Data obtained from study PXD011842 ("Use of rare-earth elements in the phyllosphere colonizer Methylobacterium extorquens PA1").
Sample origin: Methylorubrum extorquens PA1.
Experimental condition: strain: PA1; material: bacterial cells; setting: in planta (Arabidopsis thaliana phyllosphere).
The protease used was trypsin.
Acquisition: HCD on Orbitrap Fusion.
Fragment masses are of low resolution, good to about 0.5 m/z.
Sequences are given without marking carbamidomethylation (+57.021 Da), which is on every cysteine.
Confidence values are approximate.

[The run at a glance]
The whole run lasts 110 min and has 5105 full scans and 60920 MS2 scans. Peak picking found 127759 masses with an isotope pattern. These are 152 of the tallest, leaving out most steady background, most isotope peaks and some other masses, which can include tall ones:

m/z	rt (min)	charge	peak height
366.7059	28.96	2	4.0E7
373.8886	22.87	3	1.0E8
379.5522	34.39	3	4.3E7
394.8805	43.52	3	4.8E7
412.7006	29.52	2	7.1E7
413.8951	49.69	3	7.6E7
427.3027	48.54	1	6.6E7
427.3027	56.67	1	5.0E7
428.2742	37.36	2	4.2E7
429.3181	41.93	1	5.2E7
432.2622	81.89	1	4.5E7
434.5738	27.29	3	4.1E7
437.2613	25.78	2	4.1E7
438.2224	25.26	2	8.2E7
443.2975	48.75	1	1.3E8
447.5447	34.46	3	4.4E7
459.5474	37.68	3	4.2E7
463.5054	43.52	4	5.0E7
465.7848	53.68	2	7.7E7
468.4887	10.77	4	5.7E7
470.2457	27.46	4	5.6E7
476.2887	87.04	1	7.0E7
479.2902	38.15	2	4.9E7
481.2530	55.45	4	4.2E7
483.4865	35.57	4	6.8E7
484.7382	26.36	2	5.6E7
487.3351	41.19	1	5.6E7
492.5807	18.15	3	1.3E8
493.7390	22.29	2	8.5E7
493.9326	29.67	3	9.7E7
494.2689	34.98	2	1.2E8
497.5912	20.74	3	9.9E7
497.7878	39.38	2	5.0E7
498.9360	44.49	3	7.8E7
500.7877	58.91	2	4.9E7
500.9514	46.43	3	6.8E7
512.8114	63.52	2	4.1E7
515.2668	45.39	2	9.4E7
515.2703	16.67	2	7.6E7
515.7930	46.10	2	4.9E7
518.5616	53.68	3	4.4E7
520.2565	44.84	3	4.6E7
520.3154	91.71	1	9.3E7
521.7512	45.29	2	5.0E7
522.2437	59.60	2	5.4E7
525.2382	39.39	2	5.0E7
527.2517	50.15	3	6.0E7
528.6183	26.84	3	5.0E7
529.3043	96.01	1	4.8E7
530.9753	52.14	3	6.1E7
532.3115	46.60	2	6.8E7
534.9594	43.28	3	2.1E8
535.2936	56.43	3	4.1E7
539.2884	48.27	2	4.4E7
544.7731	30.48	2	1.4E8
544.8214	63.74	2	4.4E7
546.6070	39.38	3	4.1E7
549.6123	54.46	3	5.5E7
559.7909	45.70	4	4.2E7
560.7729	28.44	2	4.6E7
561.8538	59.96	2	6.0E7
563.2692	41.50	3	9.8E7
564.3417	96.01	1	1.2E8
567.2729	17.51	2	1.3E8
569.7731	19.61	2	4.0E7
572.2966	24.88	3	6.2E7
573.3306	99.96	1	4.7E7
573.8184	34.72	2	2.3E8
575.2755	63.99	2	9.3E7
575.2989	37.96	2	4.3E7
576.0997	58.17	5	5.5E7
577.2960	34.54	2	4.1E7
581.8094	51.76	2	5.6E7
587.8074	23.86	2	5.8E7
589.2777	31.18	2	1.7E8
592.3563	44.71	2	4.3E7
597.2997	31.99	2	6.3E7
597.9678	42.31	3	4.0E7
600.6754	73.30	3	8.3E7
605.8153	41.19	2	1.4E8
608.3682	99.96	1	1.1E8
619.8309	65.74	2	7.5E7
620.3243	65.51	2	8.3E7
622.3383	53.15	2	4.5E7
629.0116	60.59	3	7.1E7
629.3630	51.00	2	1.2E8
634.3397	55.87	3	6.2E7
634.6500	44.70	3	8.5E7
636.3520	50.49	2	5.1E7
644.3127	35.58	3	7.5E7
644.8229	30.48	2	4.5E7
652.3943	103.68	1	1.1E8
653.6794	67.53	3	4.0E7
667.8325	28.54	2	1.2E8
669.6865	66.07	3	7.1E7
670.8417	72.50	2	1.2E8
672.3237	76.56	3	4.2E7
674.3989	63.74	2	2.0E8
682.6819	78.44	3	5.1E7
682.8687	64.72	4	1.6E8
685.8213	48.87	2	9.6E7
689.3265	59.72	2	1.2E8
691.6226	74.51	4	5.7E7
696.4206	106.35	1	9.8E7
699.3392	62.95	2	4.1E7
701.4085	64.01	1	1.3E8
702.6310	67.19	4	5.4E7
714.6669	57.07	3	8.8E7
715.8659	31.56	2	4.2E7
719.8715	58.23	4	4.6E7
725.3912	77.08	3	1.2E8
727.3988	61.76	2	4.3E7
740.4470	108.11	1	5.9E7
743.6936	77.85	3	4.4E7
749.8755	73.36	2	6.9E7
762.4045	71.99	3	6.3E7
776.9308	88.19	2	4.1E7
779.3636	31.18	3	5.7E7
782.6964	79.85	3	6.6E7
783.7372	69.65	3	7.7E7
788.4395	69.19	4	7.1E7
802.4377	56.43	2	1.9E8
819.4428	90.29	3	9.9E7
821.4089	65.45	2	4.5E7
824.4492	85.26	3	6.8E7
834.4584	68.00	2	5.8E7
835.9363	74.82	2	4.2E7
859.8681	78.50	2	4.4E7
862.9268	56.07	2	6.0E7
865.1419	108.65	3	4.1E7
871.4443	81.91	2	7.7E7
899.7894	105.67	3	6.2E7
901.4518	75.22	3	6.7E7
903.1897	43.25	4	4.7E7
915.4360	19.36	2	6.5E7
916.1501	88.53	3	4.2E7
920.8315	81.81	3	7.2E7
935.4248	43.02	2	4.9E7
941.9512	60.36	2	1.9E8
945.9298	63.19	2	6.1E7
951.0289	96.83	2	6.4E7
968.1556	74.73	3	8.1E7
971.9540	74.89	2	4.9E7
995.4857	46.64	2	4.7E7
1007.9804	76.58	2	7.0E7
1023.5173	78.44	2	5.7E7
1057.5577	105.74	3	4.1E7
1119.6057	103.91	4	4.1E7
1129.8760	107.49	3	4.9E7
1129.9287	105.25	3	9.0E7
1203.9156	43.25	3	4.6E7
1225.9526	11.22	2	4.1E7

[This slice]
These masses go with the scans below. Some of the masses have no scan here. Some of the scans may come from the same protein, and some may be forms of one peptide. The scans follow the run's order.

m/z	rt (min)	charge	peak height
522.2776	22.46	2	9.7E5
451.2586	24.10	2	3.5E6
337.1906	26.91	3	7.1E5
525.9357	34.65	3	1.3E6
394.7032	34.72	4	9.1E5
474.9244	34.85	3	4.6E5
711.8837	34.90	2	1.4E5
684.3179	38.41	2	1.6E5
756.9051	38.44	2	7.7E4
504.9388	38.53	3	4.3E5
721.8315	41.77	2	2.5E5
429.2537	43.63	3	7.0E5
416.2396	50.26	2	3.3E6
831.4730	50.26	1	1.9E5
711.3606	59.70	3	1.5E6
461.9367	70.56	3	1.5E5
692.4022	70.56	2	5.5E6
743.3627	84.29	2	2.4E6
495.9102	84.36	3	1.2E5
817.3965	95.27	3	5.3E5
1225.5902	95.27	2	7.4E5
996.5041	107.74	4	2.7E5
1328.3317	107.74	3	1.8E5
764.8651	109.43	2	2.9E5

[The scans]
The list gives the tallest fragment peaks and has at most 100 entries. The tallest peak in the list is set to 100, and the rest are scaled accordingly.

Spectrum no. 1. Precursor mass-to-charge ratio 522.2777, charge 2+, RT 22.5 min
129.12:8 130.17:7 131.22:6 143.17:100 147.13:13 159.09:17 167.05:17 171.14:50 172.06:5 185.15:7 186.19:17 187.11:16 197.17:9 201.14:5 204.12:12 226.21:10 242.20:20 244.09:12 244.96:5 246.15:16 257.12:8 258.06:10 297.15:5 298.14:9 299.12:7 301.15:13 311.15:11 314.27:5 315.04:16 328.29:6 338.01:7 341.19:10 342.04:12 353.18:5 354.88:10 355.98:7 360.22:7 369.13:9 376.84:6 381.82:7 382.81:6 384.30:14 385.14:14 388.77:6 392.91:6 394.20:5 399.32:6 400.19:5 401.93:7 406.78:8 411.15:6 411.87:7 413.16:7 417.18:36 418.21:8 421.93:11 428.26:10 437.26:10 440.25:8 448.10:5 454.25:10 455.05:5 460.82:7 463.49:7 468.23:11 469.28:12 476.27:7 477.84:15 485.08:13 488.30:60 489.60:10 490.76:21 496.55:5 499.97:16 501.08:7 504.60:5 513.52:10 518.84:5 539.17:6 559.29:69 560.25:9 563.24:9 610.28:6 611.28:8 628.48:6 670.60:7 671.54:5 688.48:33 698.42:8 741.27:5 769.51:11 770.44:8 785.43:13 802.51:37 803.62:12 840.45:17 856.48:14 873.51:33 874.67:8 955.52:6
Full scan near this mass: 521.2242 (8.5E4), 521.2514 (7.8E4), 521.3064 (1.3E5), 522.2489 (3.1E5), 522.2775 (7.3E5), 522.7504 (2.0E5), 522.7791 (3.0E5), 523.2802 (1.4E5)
Assignments:
147.13  y1 +K
246.15  y2 +V
360.22  y3 +N
417.18  y4 +G
488.30  y5 +A
559.29  y6 +A
688.48  y7 +E
802.51  y8 +N
873.51  y9 +A
437.26  y9^2+
171.14  b2 +GL
242.20  b3 +A
129.12  y1-18
399.32  y4-18
785.43  y8-17
856.48  y9-17
468.23  b5-17
539.17  b6-17
610.28  b7-17
143.17  a2
328.29  a4
513.52  p-18^2+
418.21  y4 iso1
560.25  y6 iso1
803.62  y8 iso1
874.67  y9 iso1
Match: GLANEAAGNVK (almost certain, 99%)
From: CsbD family protein (KEC54_01740, A0AAX3WIZ9, Methylorubrum extorquens)

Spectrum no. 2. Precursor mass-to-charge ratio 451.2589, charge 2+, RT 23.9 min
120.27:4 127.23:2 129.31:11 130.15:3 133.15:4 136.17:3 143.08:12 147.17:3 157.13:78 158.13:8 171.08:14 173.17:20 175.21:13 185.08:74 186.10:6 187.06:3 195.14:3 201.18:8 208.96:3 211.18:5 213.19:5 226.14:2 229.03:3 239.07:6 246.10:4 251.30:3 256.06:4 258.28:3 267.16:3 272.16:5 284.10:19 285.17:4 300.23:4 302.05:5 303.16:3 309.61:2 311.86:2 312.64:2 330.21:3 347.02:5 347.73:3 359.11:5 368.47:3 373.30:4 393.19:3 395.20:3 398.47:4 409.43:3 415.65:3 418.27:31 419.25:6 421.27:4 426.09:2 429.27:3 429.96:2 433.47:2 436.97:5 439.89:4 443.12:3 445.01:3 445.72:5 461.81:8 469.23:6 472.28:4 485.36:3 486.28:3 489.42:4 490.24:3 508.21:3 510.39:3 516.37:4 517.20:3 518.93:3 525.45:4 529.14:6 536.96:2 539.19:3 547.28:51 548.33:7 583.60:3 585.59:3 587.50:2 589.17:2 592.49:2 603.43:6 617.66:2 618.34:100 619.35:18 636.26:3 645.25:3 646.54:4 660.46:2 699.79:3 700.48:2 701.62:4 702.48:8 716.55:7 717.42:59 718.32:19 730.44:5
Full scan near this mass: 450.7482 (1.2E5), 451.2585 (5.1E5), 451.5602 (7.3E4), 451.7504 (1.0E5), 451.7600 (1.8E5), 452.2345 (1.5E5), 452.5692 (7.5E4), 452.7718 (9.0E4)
Assignments:
175.21  y1 +R
246.10  y2 +A
418.27  y4 +AT
547.28  y5 +E
618.34  y6 +A
717.42  y7 +V
185.08  b2 +AL
284.10  b3 +V
330.21  y3-17
157.13  a2 or y1-18
419.25  y4 iso1
548.33  y5 iso1
619.35  y6 iso1
718.32  y7 iso1
Match: ALVAEATAR (almost certain, 99%)
From: Acyl-CoA dehydrogenase family protein (KEC54_12600, A0AAX3WN27, Methylorubrum extorquens)

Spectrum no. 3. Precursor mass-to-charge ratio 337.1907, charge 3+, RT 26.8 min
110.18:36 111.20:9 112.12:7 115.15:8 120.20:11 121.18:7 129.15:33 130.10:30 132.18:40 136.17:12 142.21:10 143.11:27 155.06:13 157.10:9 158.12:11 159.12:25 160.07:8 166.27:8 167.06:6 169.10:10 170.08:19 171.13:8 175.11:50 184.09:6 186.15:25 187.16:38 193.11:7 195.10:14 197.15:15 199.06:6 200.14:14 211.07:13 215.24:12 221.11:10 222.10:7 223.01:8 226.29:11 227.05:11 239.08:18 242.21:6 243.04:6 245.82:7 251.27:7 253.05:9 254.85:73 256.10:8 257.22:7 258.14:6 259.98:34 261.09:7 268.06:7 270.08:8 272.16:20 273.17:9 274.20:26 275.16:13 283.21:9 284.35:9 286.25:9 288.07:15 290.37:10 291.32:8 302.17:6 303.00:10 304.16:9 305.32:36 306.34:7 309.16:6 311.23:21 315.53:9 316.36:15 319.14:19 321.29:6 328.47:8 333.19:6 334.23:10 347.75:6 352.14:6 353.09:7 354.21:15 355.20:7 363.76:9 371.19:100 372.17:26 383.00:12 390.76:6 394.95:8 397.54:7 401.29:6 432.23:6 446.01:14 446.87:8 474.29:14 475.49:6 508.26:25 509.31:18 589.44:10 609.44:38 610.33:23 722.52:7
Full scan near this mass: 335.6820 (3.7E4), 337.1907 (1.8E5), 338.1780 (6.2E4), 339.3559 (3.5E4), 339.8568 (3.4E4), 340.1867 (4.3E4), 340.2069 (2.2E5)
Assignments:
175.11  y1 +R
274.20  y2 +V
371.19  y3 +P
508.26  y4 +H
254.85  y4^2+
609.44  y5 +T
305.32  y5^2+
722.52  y6 +I
288.07  b2 +TW
401.29  b3 +I
157.10  y1-18
158.12  y1-17
354.21  y3-17
270.08  b2-18
259.98  a2
110.18  immonium H
159.12  immonium W
372.17  y3 iso1
Match: TWITHPVR (almost certain, 99%)
From: Acyl-CoA dehydrogenase family protein (KEC54_12600, A0AAX3WN27, Methylorubrum extorquens)

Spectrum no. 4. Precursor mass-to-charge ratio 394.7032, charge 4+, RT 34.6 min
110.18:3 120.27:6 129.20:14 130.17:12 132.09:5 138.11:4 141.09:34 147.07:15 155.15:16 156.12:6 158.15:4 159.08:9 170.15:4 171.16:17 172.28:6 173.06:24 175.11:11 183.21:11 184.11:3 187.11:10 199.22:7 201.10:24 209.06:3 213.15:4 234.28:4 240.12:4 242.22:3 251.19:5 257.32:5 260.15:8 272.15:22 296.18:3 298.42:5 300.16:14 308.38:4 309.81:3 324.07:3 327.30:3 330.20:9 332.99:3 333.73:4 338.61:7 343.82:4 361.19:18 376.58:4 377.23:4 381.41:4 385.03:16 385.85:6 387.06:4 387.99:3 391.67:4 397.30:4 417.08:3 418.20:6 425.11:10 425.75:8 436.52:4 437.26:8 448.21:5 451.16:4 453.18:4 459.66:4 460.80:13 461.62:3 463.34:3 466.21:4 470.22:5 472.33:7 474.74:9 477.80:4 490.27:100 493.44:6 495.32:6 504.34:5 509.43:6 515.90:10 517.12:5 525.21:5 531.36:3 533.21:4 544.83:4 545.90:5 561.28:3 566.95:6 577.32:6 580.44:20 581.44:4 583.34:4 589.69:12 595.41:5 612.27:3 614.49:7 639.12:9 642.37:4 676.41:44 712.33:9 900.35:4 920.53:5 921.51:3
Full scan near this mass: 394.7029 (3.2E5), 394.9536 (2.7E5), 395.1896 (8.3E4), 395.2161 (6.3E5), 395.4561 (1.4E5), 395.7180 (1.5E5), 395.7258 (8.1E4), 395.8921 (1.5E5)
Assignments:
147.07  y1 +K
260.15  y2 +L
397.30  y3 +H
583.34  y4 +W
712.33  y5 +E
425.11  y6^2+ +H
920.53  y7 +A
460.80  y7^2+
589.69  y9^2+ +EQ
639.12  y10^2+ +V
201.10  b2 +AE
300.16  b3 +V
129.20  y1-18
515.90  y8-18^2+
580.44  y9-18^2+
183.21  b2-18
173.06  a2
272.15  a3
110.18  immonium H
159.08  immonium W
921.51  y7 iso1
Match: AEVVEQAHEWHLK (almost certain, 99%)
From: Acyl-CoA dehydrogenase family protein (KEC54_12600, A0AAX3WN27, Methylorubrum extorquens)

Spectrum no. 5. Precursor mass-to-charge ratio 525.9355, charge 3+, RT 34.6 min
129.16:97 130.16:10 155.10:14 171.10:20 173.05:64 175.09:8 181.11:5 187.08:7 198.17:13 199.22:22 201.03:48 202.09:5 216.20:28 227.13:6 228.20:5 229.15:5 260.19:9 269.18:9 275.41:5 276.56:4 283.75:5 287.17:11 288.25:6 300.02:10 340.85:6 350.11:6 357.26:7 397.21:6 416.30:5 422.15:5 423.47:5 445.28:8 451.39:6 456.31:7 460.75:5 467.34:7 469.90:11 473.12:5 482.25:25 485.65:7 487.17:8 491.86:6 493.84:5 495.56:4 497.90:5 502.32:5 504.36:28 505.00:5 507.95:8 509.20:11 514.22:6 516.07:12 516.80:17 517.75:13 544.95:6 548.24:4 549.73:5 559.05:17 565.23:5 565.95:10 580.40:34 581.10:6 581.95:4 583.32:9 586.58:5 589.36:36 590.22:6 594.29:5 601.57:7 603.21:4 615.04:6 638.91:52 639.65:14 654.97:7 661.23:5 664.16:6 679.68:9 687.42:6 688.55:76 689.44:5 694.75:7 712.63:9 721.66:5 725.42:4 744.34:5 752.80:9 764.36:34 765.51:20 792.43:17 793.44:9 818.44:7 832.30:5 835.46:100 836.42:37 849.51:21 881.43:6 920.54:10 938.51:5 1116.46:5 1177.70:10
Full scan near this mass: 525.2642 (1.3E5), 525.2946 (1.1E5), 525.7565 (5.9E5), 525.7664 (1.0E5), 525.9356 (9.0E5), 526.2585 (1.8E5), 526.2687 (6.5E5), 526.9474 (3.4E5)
The same neutral mass as scan 4, at another charge and at about the same time. Shared peaks include that scan's b3, y2, y3, y4, y7, y7^2+, y9^2+ and y10^2+.
Assignments:
260.19  y2 +LK
397.21  y3 +H
199.22  y3^2+
583.32  y4 +W
849.51  y6 +HE
920.54  y7 +A
460.75  y7^2+
1177.70  y9 +EQ
589.36  y9^2+
638.91  y10^2+ +V
688.55  y11^2+ +V
752.80  y12^2+ +E
201.03  b2 +AE
300.02  b3 +V
129.16  y1-18
580.40  y9-18^2+
173.05  a2
Match: AEVVEQAHEWHLK (almost certain, 99%)
From: Acyl-CoA dehydrogenase family protein (KEC54_12600, A0AAX3WN27, Methylorubrum extorquens)

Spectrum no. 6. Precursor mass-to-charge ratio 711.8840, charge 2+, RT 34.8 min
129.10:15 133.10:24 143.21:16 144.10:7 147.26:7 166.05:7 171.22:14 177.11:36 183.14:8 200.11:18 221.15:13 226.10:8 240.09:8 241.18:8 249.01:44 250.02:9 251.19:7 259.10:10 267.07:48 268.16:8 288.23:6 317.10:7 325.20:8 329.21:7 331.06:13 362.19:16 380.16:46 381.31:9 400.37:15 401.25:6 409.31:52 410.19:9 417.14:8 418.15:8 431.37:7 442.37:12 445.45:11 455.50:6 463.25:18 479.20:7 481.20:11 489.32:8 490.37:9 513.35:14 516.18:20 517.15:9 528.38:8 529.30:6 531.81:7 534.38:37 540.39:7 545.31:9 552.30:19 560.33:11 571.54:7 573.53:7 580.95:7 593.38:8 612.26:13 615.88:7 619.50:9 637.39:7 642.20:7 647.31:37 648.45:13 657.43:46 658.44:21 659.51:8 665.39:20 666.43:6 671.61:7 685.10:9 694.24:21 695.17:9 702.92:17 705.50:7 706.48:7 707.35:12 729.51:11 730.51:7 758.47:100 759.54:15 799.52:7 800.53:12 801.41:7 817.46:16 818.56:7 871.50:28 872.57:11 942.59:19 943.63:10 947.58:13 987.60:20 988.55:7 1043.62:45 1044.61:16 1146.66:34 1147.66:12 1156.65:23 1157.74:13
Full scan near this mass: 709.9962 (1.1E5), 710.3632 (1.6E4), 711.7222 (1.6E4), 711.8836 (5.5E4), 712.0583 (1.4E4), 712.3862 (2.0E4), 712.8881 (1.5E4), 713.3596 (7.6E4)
Assignments:
147.26  y1 +K
317.10  y3 +AV
758.47  y7
871.50  y8 +I
942.59  y9 +A
1043.62  y10 +T
1156.65  y11 +L
267.07  b2 +EH
380.16  b3 +L
481.20  b4 +T
552.30  b5 +A
665.39  b6 +I
129.10  y1-18
362.19  b3-18
463.25  b4-18
534.38  b5-18
637.39  a6
647.31  y12^2+ or b6-18
702.92  p-18^2+
381.31  b3 iso1
666.43  b6 iso1
759.54  y7 iso1
872.57  y8 iso1
943.63  y9 iso1
1044.61  y10 iso1
1157.74  y11 iso1
Match: EHLTAIPQTDAVK (highly likely, 90%) or EHLTAIPQDTAVK (less likely, 5%)
From: Fe-S oxidoreductase (BK022_27145, A0A1S1NNU6, Methylorubrum extorquens)

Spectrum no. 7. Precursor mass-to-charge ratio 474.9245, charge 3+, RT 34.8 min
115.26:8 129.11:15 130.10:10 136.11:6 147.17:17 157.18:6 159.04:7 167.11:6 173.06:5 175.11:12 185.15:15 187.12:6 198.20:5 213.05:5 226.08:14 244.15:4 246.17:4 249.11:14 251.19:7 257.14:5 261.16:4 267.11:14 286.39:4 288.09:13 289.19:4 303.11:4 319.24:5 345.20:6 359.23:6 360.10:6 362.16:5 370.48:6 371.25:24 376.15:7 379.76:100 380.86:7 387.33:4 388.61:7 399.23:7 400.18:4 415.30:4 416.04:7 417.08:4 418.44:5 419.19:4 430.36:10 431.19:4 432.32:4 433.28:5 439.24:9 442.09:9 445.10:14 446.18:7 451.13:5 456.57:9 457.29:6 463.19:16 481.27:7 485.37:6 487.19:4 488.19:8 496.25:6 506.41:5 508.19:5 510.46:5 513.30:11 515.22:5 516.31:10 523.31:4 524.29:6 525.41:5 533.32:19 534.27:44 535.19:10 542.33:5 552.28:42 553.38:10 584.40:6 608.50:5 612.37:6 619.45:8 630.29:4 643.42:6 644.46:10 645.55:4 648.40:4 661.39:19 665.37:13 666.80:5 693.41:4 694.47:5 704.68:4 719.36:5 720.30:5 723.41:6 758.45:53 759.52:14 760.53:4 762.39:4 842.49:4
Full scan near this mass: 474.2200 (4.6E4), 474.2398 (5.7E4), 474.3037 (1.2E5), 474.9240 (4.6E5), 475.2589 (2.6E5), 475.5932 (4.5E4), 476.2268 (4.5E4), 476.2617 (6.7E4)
The same neutral mass as scan 6, at another charge and at about the same time. Shared peaks include that scan's b2, b4, b5, b6, y1 and y7.
Assignments:
147.17  y1 +K
246.17  y2 +V
432.32  y4 +DA
533.32  y5 +T
661.39  y6 +Q
758.45  y7 +P
379.76  y7^2+
267.11  b2 +EH
481.27  b4 +LT
552.28  b5 +A
665.37  b6 +I
762.39  b7 +P
129.11  y1-18
516.31  y5-17
513.30  y10-18^2+
249.11  b2-18
362.16  b3-18
534.27  b5-18
535.19  b5-18 iso1
553.38  b5 iso1
759.52  y7 iso1
Match: EHLTAIPQTDAVK (almost certain, 99%)
From: Fe-S oxidoreductase (BK022_27145, A0A1S1NNU6, Methylorubrum extorquens)

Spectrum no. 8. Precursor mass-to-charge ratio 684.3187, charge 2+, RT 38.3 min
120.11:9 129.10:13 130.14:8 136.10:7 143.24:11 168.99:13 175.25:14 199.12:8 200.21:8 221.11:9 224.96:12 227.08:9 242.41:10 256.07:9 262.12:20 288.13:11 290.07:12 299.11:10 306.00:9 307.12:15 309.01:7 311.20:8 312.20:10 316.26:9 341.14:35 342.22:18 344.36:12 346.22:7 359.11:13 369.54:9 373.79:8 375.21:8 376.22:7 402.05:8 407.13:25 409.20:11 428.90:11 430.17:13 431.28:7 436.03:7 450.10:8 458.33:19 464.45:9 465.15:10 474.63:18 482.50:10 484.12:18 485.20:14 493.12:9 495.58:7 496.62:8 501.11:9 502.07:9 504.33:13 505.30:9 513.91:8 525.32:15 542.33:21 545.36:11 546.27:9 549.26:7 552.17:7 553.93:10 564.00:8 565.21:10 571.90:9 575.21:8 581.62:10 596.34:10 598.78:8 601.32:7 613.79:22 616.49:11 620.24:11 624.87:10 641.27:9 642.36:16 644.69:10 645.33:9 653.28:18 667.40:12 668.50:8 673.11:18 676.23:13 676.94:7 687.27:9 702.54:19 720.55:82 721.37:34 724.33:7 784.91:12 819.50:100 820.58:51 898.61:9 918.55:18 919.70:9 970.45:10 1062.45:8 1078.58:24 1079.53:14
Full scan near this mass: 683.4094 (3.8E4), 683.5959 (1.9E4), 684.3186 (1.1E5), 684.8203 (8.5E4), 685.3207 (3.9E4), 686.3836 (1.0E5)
Assignments:
175.25  y1 +R
375.21  y3 +LS
504.33  y4 +E
720.55  y6 +SE
819.50  y7 +V
918.55  y8 +V
1078.58  y9 +C
143.24  b2 +AA
290.07  b3 +M(+15.99)
450.10  b4 +C
549.26  b5 +V
262.12  y2 or a3
721.37  y6 iso1
820.58  y7 iso1
919.70  y8 iso1
1079.53  y9 iso1
Match: AAM(+15.99)CVVSEELSR (almost certain, 99%)
From: Acyl-CoA dehydrogenase family protein (KEC54_12600, A0AAX3WN27, Methylorubrum extorquens)

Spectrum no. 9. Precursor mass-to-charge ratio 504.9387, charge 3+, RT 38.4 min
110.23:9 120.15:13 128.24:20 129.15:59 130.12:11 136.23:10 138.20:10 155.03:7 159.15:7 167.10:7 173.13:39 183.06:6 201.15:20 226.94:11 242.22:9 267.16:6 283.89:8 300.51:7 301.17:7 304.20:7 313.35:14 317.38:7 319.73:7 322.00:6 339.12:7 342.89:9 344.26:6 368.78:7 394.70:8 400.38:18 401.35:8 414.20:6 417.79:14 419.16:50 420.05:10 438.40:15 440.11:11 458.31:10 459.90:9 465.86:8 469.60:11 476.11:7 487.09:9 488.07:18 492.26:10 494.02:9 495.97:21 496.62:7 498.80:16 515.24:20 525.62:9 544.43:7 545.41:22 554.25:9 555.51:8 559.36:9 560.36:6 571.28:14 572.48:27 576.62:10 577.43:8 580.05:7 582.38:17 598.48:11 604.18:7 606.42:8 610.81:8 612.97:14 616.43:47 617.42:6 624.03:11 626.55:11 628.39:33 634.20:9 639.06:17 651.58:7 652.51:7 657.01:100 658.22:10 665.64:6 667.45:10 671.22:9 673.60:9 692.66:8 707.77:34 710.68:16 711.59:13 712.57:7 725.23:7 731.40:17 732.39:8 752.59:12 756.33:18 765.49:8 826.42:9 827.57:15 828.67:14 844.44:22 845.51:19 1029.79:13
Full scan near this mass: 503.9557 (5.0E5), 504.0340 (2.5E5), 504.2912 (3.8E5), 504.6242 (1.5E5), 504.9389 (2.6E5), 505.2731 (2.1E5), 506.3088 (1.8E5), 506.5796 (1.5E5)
Assignments:
304.20  y2 +ER
545.41  y5 +GAL
616.43  y6 +A
731.40  y7 +D
844.44  y8 +L
487.09  y9^2+ +K
515.24  y10^2+ +G
580.05  y11^2+ +E
628.39  y12^2+ +P
419.16  y12^3+
657.01  y13^2+ +G
707.77  y14^2+ +T
201.15  b2 +VT
183.06  b2-18
173.13  a2
617.42  y6 iso1
732.39  y7 iso1
Match: VTGPEGKLDAGALER (almost certain, 99%)
From: Acyl-CoA dehydrogenase family protein (KEC54_12600, A0AAX3WN27, Methylorubrum extorquens)

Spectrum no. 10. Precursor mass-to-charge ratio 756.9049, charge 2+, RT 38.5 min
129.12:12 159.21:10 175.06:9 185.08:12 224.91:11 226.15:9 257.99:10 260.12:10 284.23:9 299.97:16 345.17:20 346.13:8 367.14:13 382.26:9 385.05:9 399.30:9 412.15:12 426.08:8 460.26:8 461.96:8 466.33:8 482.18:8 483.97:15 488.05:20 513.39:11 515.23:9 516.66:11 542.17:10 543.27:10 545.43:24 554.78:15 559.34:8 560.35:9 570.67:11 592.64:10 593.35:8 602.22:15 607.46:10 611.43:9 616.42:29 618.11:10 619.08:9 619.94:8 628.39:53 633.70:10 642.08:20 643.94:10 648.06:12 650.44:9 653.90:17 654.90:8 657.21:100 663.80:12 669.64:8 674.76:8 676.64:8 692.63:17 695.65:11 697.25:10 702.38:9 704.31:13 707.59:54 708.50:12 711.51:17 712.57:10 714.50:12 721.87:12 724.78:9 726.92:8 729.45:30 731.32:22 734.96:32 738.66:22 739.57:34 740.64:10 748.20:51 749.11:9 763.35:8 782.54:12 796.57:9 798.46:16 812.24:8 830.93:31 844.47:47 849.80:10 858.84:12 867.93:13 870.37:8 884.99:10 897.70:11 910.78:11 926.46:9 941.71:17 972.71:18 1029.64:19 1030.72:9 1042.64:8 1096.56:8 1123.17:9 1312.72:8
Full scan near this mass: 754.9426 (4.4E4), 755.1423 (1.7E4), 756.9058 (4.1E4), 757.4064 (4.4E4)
Same neutral mass as scan 9, in a different charge state and at about the same time. Recurring here: scan 9's y5, y6, y7, y8, y12^2+, y13^2+ and y14^2+.
Assignments:
175.06  y1 +R
545.43  y5
616.42  y6 +A
731.32  y7 +D
844.47  y8 +L
972.71  y9 +K
1029.64  y10 +G
628.39  y12^2+ +PE
1312.72  y13 +G
657.21  y13^2+
707.59  y14^2+ +T
669.64  b7
782.54  b8 +L
897.70  b9 +D
1096.56  b12 +AGA
399.30  y3-18
466.33  b5-18
513.39  a6 or b11^2+
748.20  p-18^2+
1030.72  y10 iso1
Match: VTGPEGKLDAGALER (almost certain, 99%)
From: Acyl-CoA dehydrogenase family protein (KEC54_12600, A0AAX3WN27, Methylorubrum extorquens)

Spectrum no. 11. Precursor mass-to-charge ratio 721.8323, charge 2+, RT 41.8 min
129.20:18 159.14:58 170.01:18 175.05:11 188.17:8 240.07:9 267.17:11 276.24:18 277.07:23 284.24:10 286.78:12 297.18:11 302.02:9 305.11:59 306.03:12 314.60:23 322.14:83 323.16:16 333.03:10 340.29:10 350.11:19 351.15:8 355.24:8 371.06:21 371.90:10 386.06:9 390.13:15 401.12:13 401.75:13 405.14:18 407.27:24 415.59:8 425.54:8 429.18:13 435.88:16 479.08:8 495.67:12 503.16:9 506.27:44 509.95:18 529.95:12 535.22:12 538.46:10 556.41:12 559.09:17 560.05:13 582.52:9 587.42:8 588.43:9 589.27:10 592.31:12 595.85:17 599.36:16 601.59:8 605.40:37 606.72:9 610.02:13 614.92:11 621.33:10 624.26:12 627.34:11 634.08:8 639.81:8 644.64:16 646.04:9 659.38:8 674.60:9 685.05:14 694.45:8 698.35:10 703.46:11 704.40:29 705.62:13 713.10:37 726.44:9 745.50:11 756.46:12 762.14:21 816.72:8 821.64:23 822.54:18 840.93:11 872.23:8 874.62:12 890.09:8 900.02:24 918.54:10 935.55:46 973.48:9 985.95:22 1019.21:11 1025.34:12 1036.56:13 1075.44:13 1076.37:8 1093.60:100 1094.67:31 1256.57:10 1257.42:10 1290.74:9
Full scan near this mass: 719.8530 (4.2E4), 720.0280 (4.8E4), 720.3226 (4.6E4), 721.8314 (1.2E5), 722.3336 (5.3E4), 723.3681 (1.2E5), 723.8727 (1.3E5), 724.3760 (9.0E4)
Assignments:
175.05  y1 +R
276.24  y2 +T
405.14  y3 +E
506.27  y4 +T
605.40  y5 +V
935.55  y8 +NTD
1036.56  y9 +T
1093.60  y10 +G
1256.57  y11 +Y
350.11  b2 +WY
407.27  b3 +G
587.42  y5-18
322.14  a2
713.10  p-18^2+
1094.67  y10 iso1
Match: WYGTNTDVTETR (almost certain, 99%)
From: histidine kinase (BK022_05370, A0A1S1P8C4, Methylorubrum extorquens)

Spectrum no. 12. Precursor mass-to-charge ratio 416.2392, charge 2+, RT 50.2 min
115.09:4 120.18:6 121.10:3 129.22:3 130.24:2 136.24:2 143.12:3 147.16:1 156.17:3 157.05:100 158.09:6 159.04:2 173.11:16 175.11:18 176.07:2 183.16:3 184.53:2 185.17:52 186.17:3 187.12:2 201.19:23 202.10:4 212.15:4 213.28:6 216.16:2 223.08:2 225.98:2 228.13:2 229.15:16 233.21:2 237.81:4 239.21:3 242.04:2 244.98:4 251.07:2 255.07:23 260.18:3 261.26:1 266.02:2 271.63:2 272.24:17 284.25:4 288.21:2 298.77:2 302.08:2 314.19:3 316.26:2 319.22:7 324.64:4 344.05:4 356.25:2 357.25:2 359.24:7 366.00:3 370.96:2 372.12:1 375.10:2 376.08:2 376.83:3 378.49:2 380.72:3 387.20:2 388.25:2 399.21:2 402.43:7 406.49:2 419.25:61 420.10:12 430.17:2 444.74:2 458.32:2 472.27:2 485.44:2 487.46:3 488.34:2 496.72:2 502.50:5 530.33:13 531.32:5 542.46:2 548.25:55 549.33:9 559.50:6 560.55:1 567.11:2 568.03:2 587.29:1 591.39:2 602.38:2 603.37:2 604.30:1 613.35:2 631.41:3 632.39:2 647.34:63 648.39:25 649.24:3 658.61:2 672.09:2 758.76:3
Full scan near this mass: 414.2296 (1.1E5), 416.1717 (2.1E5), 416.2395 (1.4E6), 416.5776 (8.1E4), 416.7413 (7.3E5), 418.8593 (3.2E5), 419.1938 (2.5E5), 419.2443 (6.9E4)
Assignments:
175.11  y1 +R
272.24  y2 +P
419.25  y3 +F
548.25  y4 +E
647.34  y5 +V
185.17  b2 +AL
284.25  b3 +V
255.07  y2-17
530.33  y4-18
157.05  a2
420.10  y3 iso1
549.33  y4 iso1
648.39  y5 iso1
Match: ALVEFPR (almost certain, 99%)
From: Acyl-CoA dehydrogenase family protein (KEC54_12600, A0AAX3WN27, Methylorubrum extorquens)

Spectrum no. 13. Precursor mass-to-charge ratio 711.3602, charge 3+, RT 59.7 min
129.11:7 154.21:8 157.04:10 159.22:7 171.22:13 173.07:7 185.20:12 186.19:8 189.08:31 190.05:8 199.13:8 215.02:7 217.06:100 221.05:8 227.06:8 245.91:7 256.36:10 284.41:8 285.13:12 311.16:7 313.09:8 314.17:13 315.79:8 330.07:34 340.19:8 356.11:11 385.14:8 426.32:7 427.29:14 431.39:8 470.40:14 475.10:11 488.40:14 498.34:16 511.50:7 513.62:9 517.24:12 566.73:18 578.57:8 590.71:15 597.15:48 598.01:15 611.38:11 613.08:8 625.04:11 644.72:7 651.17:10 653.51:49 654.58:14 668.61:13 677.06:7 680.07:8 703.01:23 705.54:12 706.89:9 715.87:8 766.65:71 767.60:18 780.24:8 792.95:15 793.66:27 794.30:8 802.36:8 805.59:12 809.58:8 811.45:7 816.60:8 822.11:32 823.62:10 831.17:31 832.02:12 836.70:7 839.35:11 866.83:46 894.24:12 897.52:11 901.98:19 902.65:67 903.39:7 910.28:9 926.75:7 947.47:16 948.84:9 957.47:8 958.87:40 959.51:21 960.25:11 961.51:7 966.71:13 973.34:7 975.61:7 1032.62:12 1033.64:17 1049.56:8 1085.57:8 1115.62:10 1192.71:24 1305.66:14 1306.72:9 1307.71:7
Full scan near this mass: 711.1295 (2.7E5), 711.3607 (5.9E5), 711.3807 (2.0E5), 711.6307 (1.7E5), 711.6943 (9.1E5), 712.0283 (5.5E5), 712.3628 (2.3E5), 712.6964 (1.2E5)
Assignments:
431.39  y3 +KQR
975.61  y8
488.40  y8^2+
1032.62  y9 +G
517.24  y9^2+
1192.71  y10 +C
597.15  y10^2+
1305.66  y11 +L
653.51  y11^2+
766.65  y13^2+ +LI
511.50  y13^3+
831.17  y14^2+ +E
866.83  y15^2+ +A
901.98  y16^2+ +A
958.87  y17^2+ +I
217.06  b2 +SE
330.07  b3 +I
157.04  y1-18
285.13  y2-18
957.47  y8-18
822.11  y14-18^2+
199.13  b2-18
809.58  b8-18
189.08  a2
705.54  p-18^3+
1306.72  y11 iso1
Match: SEIAAELILCGGTEEQKQR (almost certain, 99%)
From: Acyl-CoA dehydrogenase family protein (KEC54_12600, A0AAX3WN27, Methylorubrum extorquens)

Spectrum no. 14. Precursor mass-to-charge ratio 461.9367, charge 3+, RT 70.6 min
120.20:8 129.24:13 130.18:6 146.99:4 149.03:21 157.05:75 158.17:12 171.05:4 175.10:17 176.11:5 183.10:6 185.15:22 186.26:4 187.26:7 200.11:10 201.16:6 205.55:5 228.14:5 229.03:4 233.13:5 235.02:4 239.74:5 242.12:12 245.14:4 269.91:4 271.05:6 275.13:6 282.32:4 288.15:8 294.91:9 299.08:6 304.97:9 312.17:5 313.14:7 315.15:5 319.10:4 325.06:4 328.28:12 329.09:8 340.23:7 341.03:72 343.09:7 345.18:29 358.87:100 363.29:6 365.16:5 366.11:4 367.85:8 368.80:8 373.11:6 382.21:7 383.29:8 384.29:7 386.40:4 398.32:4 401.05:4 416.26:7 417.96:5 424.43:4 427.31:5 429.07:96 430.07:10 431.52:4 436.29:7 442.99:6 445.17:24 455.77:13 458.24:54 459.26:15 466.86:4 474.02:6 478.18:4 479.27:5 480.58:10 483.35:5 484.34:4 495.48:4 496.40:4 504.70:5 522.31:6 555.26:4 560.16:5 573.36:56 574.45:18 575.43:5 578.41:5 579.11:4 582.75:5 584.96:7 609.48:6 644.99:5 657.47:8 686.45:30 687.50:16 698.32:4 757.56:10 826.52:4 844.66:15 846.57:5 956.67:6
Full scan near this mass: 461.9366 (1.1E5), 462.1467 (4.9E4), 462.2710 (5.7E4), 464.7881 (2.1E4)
Assignments:
175.10  y1 +R
288.15  y2 +L
345.18  y3 +G
458.24  y4 +I
573.36  y5 +D
686.45  y6 +L
757.56  y7 +A
185.15  b2 +AI
242.12  b3 +G
698.32  b8
328.28  y3-17
157.05  a2 or y1-18
341.03  b8-18^2+ or b4
459.26  y4 iso1
574.45  y5 iso1
687.50  y6 iso1
Match: AIGVAQSALDIGLR (almost certain, 99%)
From: Acyl-CoA dehydrogenase family protein (KEC54_12600, A0AAX3WN27, Methylorubrum extorquens)

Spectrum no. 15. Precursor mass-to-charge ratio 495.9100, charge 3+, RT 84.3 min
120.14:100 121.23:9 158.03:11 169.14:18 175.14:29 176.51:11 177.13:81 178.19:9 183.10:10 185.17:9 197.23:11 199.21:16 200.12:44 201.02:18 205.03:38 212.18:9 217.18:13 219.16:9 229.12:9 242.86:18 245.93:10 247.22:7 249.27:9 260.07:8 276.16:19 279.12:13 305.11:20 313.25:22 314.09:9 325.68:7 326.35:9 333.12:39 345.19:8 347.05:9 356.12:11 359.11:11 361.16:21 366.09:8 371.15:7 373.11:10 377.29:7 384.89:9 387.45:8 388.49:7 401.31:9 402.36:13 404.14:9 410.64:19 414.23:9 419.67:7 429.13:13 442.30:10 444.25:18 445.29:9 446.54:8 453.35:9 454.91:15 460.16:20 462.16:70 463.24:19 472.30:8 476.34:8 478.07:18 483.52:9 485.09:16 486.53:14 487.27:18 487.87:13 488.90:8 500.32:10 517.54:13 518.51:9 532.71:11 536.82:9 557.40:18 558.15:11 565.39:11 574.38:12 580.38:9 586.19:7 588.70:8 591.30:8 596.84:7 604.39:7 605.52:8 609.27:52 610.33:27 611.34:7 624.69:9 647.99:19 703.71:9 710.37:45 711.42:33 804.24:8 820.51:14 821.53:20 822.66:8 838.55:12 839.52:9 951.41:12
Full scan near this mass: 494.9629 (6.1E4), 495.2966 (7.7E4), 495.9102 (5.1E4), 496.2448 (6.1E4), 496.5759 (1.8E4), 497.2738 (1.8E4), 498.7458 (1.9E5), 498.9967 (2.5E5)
Assignments:
175.14  y1 +R
333.12  y3 +SA
462.16  y4 +E
609.27  y5 +F
710.37  y6 +T
419.67  y7^2+ +Q
485.09  y8^2+ +M
205.03  b2 +GF
276.16  b3 +A
404.14  b4 +Q
229.12  y2-17
591.30  y5-18
596.84  y10-18^2+
177.13  a2
120.14  immonium F
463.24  y4 iso1
610.33  y5 iso1
Match: GFAQLMQTFESAR (almost certain, 99%)
From: Acyl-CoA dehydrogenase family protein (KEC54_12600, A0AAX3WN27, Methylorubrum extorquens)

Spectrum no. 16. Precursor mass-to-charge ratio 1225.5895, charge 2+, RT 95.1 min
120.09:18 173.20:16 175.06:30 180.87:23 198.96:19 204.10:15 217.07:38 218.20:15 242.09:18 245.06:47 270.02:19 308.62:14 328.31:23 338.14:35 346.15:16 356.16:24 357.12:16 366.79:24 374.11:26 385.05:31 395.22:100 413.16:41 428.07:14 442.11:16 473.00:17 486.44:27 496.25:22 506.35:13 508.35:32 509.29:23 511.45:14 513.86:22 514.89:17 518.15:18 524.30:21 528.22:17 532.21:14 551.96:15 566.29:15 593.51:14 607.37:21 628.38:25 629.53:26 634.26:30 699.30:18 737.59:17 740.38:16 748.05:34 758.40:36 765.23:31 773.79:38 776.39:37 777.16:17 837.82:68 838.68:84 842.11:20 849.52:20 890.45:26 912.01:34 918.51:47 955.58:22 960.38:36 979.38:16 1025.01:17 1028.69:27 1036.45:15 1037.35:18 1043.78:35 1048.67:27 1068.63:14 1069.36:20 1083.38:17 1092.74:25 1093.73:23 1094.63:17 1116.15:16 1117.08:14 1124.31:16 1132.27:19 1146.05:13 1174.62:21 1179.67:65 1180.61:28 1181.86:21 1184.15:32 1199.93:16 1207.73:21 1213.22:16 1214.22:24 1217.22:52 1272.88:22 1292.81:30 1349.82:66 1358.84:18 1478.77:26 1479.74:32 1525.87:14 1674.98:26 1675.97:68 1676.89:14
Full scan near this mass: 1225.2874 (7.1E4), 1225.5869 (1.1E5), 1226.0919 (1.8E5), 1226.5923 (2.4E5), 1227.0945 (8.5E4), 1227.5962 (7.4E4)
Assignments:
175.06  y1 +R
338.14  y2 +Y
395.22  y3 +G
508.35  y4 +L
607.37  y5 +V
849.52  y7 +IE
1092.74  y10 +GGE
1179.67  y11 +S
1292.81  y12 +L
1349.82  y13 +G
1478.77  y14 +E
1674.98  y16 +PV
837.82  y16^2+
960.38  y18^2+ +PF
532.21  b5
629.53  b6 +P
776.39  b7 +F
1358.84  b13
385.05  b4-18
758.40  b7-18
1083.38  b10-18
120.09  immonium F
1180.61  y11 iso1
Match: GTDEEPFPVEGLSGGEIEVLGYR (almost certain, 99%)
From: Acyl-CoA dehydrogenase family protein (KEC54_12600, A0AAX3WN27, Methylorubrum extorquens)

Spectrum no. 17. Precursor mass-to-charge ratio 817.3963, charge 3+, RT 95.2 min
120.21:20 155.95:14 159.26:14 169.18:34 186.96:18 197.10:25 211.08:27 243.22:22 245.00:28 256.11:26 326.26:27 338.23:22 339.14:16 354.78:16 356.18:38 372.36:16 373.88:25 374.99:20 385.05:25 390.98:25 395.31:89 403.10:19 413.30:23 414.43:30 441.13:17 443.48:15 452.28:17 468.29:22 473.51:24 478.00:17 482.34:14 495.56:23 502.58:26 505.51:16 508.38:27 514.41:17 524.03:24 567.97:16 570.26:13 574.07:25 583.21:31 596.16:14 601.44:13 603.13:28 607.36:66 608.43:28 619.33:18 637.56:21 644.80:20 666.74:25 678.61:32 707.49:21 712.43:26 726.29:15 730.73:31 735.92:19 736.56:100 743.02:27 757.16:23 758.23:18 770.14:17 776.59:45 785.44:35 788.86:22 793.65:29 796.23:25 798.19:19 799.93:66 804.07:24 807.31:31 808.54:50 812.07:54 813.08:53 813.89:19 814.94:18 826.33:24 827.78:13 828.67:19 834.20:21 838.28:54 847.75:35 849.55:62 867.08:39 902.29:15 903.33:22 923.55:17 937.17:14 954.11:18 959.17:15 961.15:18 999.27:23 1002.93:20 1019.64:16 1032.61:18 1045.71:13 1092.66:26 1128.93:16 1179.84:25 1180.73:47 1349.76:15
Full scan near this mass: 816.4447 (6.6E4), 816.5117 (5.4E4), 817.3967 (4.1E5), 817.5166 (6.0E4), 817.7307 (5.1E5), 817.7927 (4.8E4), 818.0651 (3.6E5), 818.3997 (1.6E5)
Same neutral mass as scan 16, in a different charge state and at about the same time. The peaks in common include that scan's y3, y4, y5, y7, y10, y11, y13 and y16^2+.
Assignments:
338.23  y2 +YR
395.31  y3 +G
508.38  y4 +L
607.36  y5 +V
736.56  y6 +E
849.55  y7 +I
1092.66  y10 +GGE
1179.84  y11 +S
1349.76  y13 +GL
838.28  y16^2+ +PVE
159.26  b2 +GT
403.10  b4 +DE
776.59  b7 +EPF
256.11  b3-18
120.21  immonium F
608.43  y5 iso1
Match: GTDEEPFPVEGLSGGEIEVLGYR (almost certain, 99%)
From: Acyl-CoA dehydrogenase family protein (KEC54_12600, A0AAX3WN27, Methylorubrum extorquens)

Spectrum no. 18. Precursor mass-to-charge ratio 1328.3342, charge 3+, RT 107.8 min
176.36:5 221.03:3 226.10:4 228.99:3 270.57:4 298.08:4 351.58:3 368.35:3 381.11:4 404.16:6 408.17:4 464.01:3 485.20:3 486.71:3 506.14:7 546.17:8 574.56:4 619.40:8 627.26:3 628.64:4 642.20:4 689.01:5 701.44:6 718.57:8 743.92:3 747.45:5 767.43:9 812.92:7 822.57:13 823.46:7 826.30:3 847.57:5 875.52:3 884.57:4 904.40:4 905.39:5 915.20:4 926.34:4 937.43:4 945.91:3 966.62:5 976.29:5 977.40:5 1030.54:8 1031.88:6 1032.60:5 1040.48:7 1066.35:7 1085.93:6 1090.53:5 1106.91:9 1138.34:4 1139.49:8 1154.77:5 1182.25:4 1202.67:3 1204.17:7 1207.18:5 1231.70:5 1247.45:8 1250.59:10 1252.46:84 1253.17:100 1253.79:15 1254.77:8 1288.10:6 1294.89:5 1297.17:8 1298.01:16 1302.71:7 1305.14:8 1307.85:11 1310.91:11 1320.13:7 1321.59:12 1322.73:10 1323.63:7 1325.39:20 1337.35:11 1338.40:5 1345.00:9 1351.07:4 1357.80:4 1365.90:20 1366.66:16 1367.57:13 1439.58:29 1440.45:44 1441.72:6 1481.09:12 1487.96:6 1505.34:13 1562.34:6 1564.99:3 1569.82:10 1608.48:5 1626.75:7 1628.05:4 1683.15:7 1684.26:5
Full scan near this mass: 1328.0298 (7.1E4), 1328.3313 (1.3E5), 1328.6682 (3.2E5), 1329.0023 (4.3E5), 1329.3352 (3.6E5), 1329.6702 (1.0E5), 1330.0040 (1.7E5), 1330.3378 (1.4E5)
Assignments:
1487.96  y15
822.57  y16^2+ +R
1138.34  y22^2+
1252.46  y24^2+ +PM
1337.35  y26^2+ +GI
1365.90  y27^2+ +G
1439.58  y28^2+ +F
1626.75  y31^2+ +DQM
1683.15  y32^2+ +L
619.40  b6
847.57  b8 +LD
1106.91  b10 +QM
1253.79  b11 +F
1310.91  b12 +G
1481.09  b14 +GI
1628.05  b31^2+
1254.77  b11 iso1
Match: IGVGEYLDQMFGGIPMSQGEMVRPTALGFTAAELAGLR (highly likely, 90%)
From: Acyl-CoA dehydrogenase family protein (KEC54_12600, A0AAX3WN27, Methylorubrum extorquens)

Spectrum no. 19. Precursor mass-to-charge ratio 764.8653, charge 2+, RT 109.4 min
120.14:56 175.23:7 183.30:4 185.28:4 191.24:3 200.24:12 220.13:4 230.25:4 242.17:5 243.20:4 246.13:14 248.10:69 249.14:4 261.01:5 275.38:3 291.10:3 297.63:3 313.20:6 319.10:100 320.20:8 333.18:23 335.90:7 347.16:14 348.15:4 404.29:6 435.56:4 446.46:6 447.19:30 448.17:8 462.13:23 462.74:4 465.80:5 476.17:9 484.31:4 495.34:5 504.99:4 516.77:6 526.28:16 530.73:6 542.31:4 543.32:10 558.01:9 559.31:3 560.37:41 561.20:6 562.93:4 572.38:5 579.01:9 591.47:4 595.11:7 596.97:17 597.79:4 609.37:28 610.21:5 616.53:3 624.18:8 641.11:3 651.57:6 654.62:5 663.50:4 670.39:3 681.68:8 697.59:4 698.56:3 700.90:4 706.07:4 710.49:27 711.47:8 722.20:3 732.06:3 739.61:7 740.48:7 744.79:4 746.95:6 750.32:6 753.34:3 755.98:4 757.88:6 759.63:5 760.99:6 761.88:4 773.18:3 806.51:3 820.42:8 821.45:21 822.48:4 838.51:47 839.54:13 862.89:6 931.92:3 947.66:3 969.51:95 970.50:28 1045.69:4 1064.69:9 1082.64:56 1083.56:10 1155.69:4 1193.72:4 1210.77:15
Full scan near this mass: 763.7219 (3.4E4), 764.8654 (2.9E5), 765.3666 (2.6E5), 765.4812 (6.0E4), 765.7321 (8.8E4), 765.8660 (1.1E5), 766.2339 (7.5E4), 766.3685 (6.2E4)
Against scan 15, the neutral mass is about 43.01 Da heavier. Shared peaks include that scan's y1, y3, y4, y5 and y6. Shifted by that mass: that scan's b2 to 248.10, b3 to 319.10, b4 to 447.19.
Assignments:
175.23  y1 +R
246.13  y2 +A
333.18  y3 +S
462.13  y4 +E
609.37  y5 +F
710.49  y6 +T
838.51  y7 +Q
969.51  y8 +M
1082.64  y9 +L
1210.77  y10 +Q
248.10  b2 +(+43.01)-GF
319.10  b3 +A
447.19  b4 +Q
560.37  b5 +L
820.42  y7-18
821.45  y7-17
1064.69  y9-18
1193.72  y10-17
596.97  y10-18^2+
230.25  b2-18
542.31  b5-18
543.32  b5-17
220.13  a2
120.14  immonium F
448.17  b4 iso1
561.20  b5 iso1
610.21  y5 iso1
711.47  y6 iso1
822.48  y7-17 iso1
839.54  y7 iso1
970.50  y8 iso1
1083.56  y9 iso1
Match: (+43.01)-GFAQLMQTFESAR (highly likely, 90%)
From: Acyl-CoA dehydrogenase family protein (KEC54_12600, A0AAX3WN27, Methylorubrum extorquens)

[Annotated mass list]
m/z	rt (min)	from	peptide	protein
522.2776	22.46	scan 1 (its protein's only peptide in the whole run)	GLANEAAGNVK	CsbD family protein (A0AAX3WIZ9) (rests on one peptide)
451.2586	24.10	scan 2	ALVAEATAR	Acyl-CoA dehydrogenase family protein (A0AAX3WN27)
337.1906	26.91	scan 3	TWITHPVR	Acyl-CoA dehydrogenase family protein (A0AAX3WN27)
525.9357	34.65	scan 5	AEVVEQAHEWHLK	Acyl-CoA dehydrogenase family protein (A0AAX3WN27)
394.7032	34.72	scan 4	AEVVEQAHEWHLK	Acyl-CoA dehydrogenase family protein (A0AAX3WN27)
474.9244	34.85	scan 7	EHLTAIPQTDAVK	Fe-S oxidoreductase (A0A1S1NNU6)
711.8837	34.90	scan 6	EHLTAIPQTDAVK	Fe-S oxidoreductase (A0A1S1NNU6)
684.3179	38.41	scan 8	AAM(+15.99)CVVSEELSR	Acyl-CoA dehydrogenase family protein (A0AAX3WN27)
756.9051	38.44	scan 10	VTGPEGKLDAGALER	Acyl-CoA dehydrogenase family protein (A0AAX3WN27)
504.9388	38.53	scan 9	VTGPEGKLDAGALER	Acyl-CoA dehydrogenase family protein (A0AAX3WN27)
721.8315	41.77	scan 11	WYGTNTDVTETR	histidine kinase (A0A1S1P8C4)
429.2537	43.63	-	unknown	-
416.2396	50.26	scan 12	ALVEFPR	Acyl-CoA dehydrogenase family protein (A0AAX3WN27)
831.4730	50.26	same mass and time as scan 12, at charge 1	ALVEFPR	Acyl-CoA dehydrogenase family protein (A0AAX3WN27)
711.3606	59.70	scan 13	SEIAAELILCGGTEEQKQR	Acyl-CoA dehydrogenase family protein (A0AAX3WN27)
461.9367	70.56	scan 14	AIGVAQSALDIGLR	Acyl-CoA dehydrogenase family protein (A0AAX3WN27)
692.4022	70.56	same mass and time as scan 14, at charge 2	AIGVAQSALDIGLR	Acyl-CoA dehydrogenase family protein (A0AAX3WN27)
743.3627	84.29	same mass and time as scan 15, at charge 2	GFAQLMQTFESAR	Acyl-CoA dehydrogenase family protein (A0AAX3WN27)
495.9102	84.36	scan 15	GFAQLMQTFESAR	Acyl-CoA dehydrogenase family protein (A0AAX3WN27)
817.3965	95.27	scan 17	GTDEEPFPVEGLSGGEIEVLGYR	Acyl-CoA dehydrogenase family protein (A0AAX3WN27)
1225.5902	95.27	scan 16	GTDEEPFPVEGLSGGEIEVLGYR	Acyl-CoA dehydrogenase family protein (A0AAX3WN27)
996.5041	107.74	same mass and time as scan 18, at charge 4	IGVGEYLDQMFGGIPMSQGEMVRPTALGFTAAELAGLR	Acyl-CoA dehydrogenase family protein (A0AAX3WN27)
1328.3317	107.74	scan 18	IGVGEYLDQMFGGIPMSQGEMVRPTALGFTAAELAGLR	Acyl-CoA dehydrogenase family protein (A0AAX3WN27)
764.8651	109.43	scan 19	(+43.01)-GFAQLMQTFESAR	Acyl-CoA dehydrogenase family protein (A0AAX3WN27)

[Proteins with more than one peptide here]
- Scans 2, 3, 4, 5, 8, 9, 10, 12, 13, 14, 15, 16, 17, 18 and 19: 11 peptides of Acyl-CoA dehydrogenase family protein (KEC54_12600, A0AAX3WN27, Methylorubrum extorquens). These scans cover residues 29-37, 42-56, 100-137, 194-206, 240-251, 263-281, 327-334, 364-386, 413-425, 432-445 and 456-462 of its 562 residues.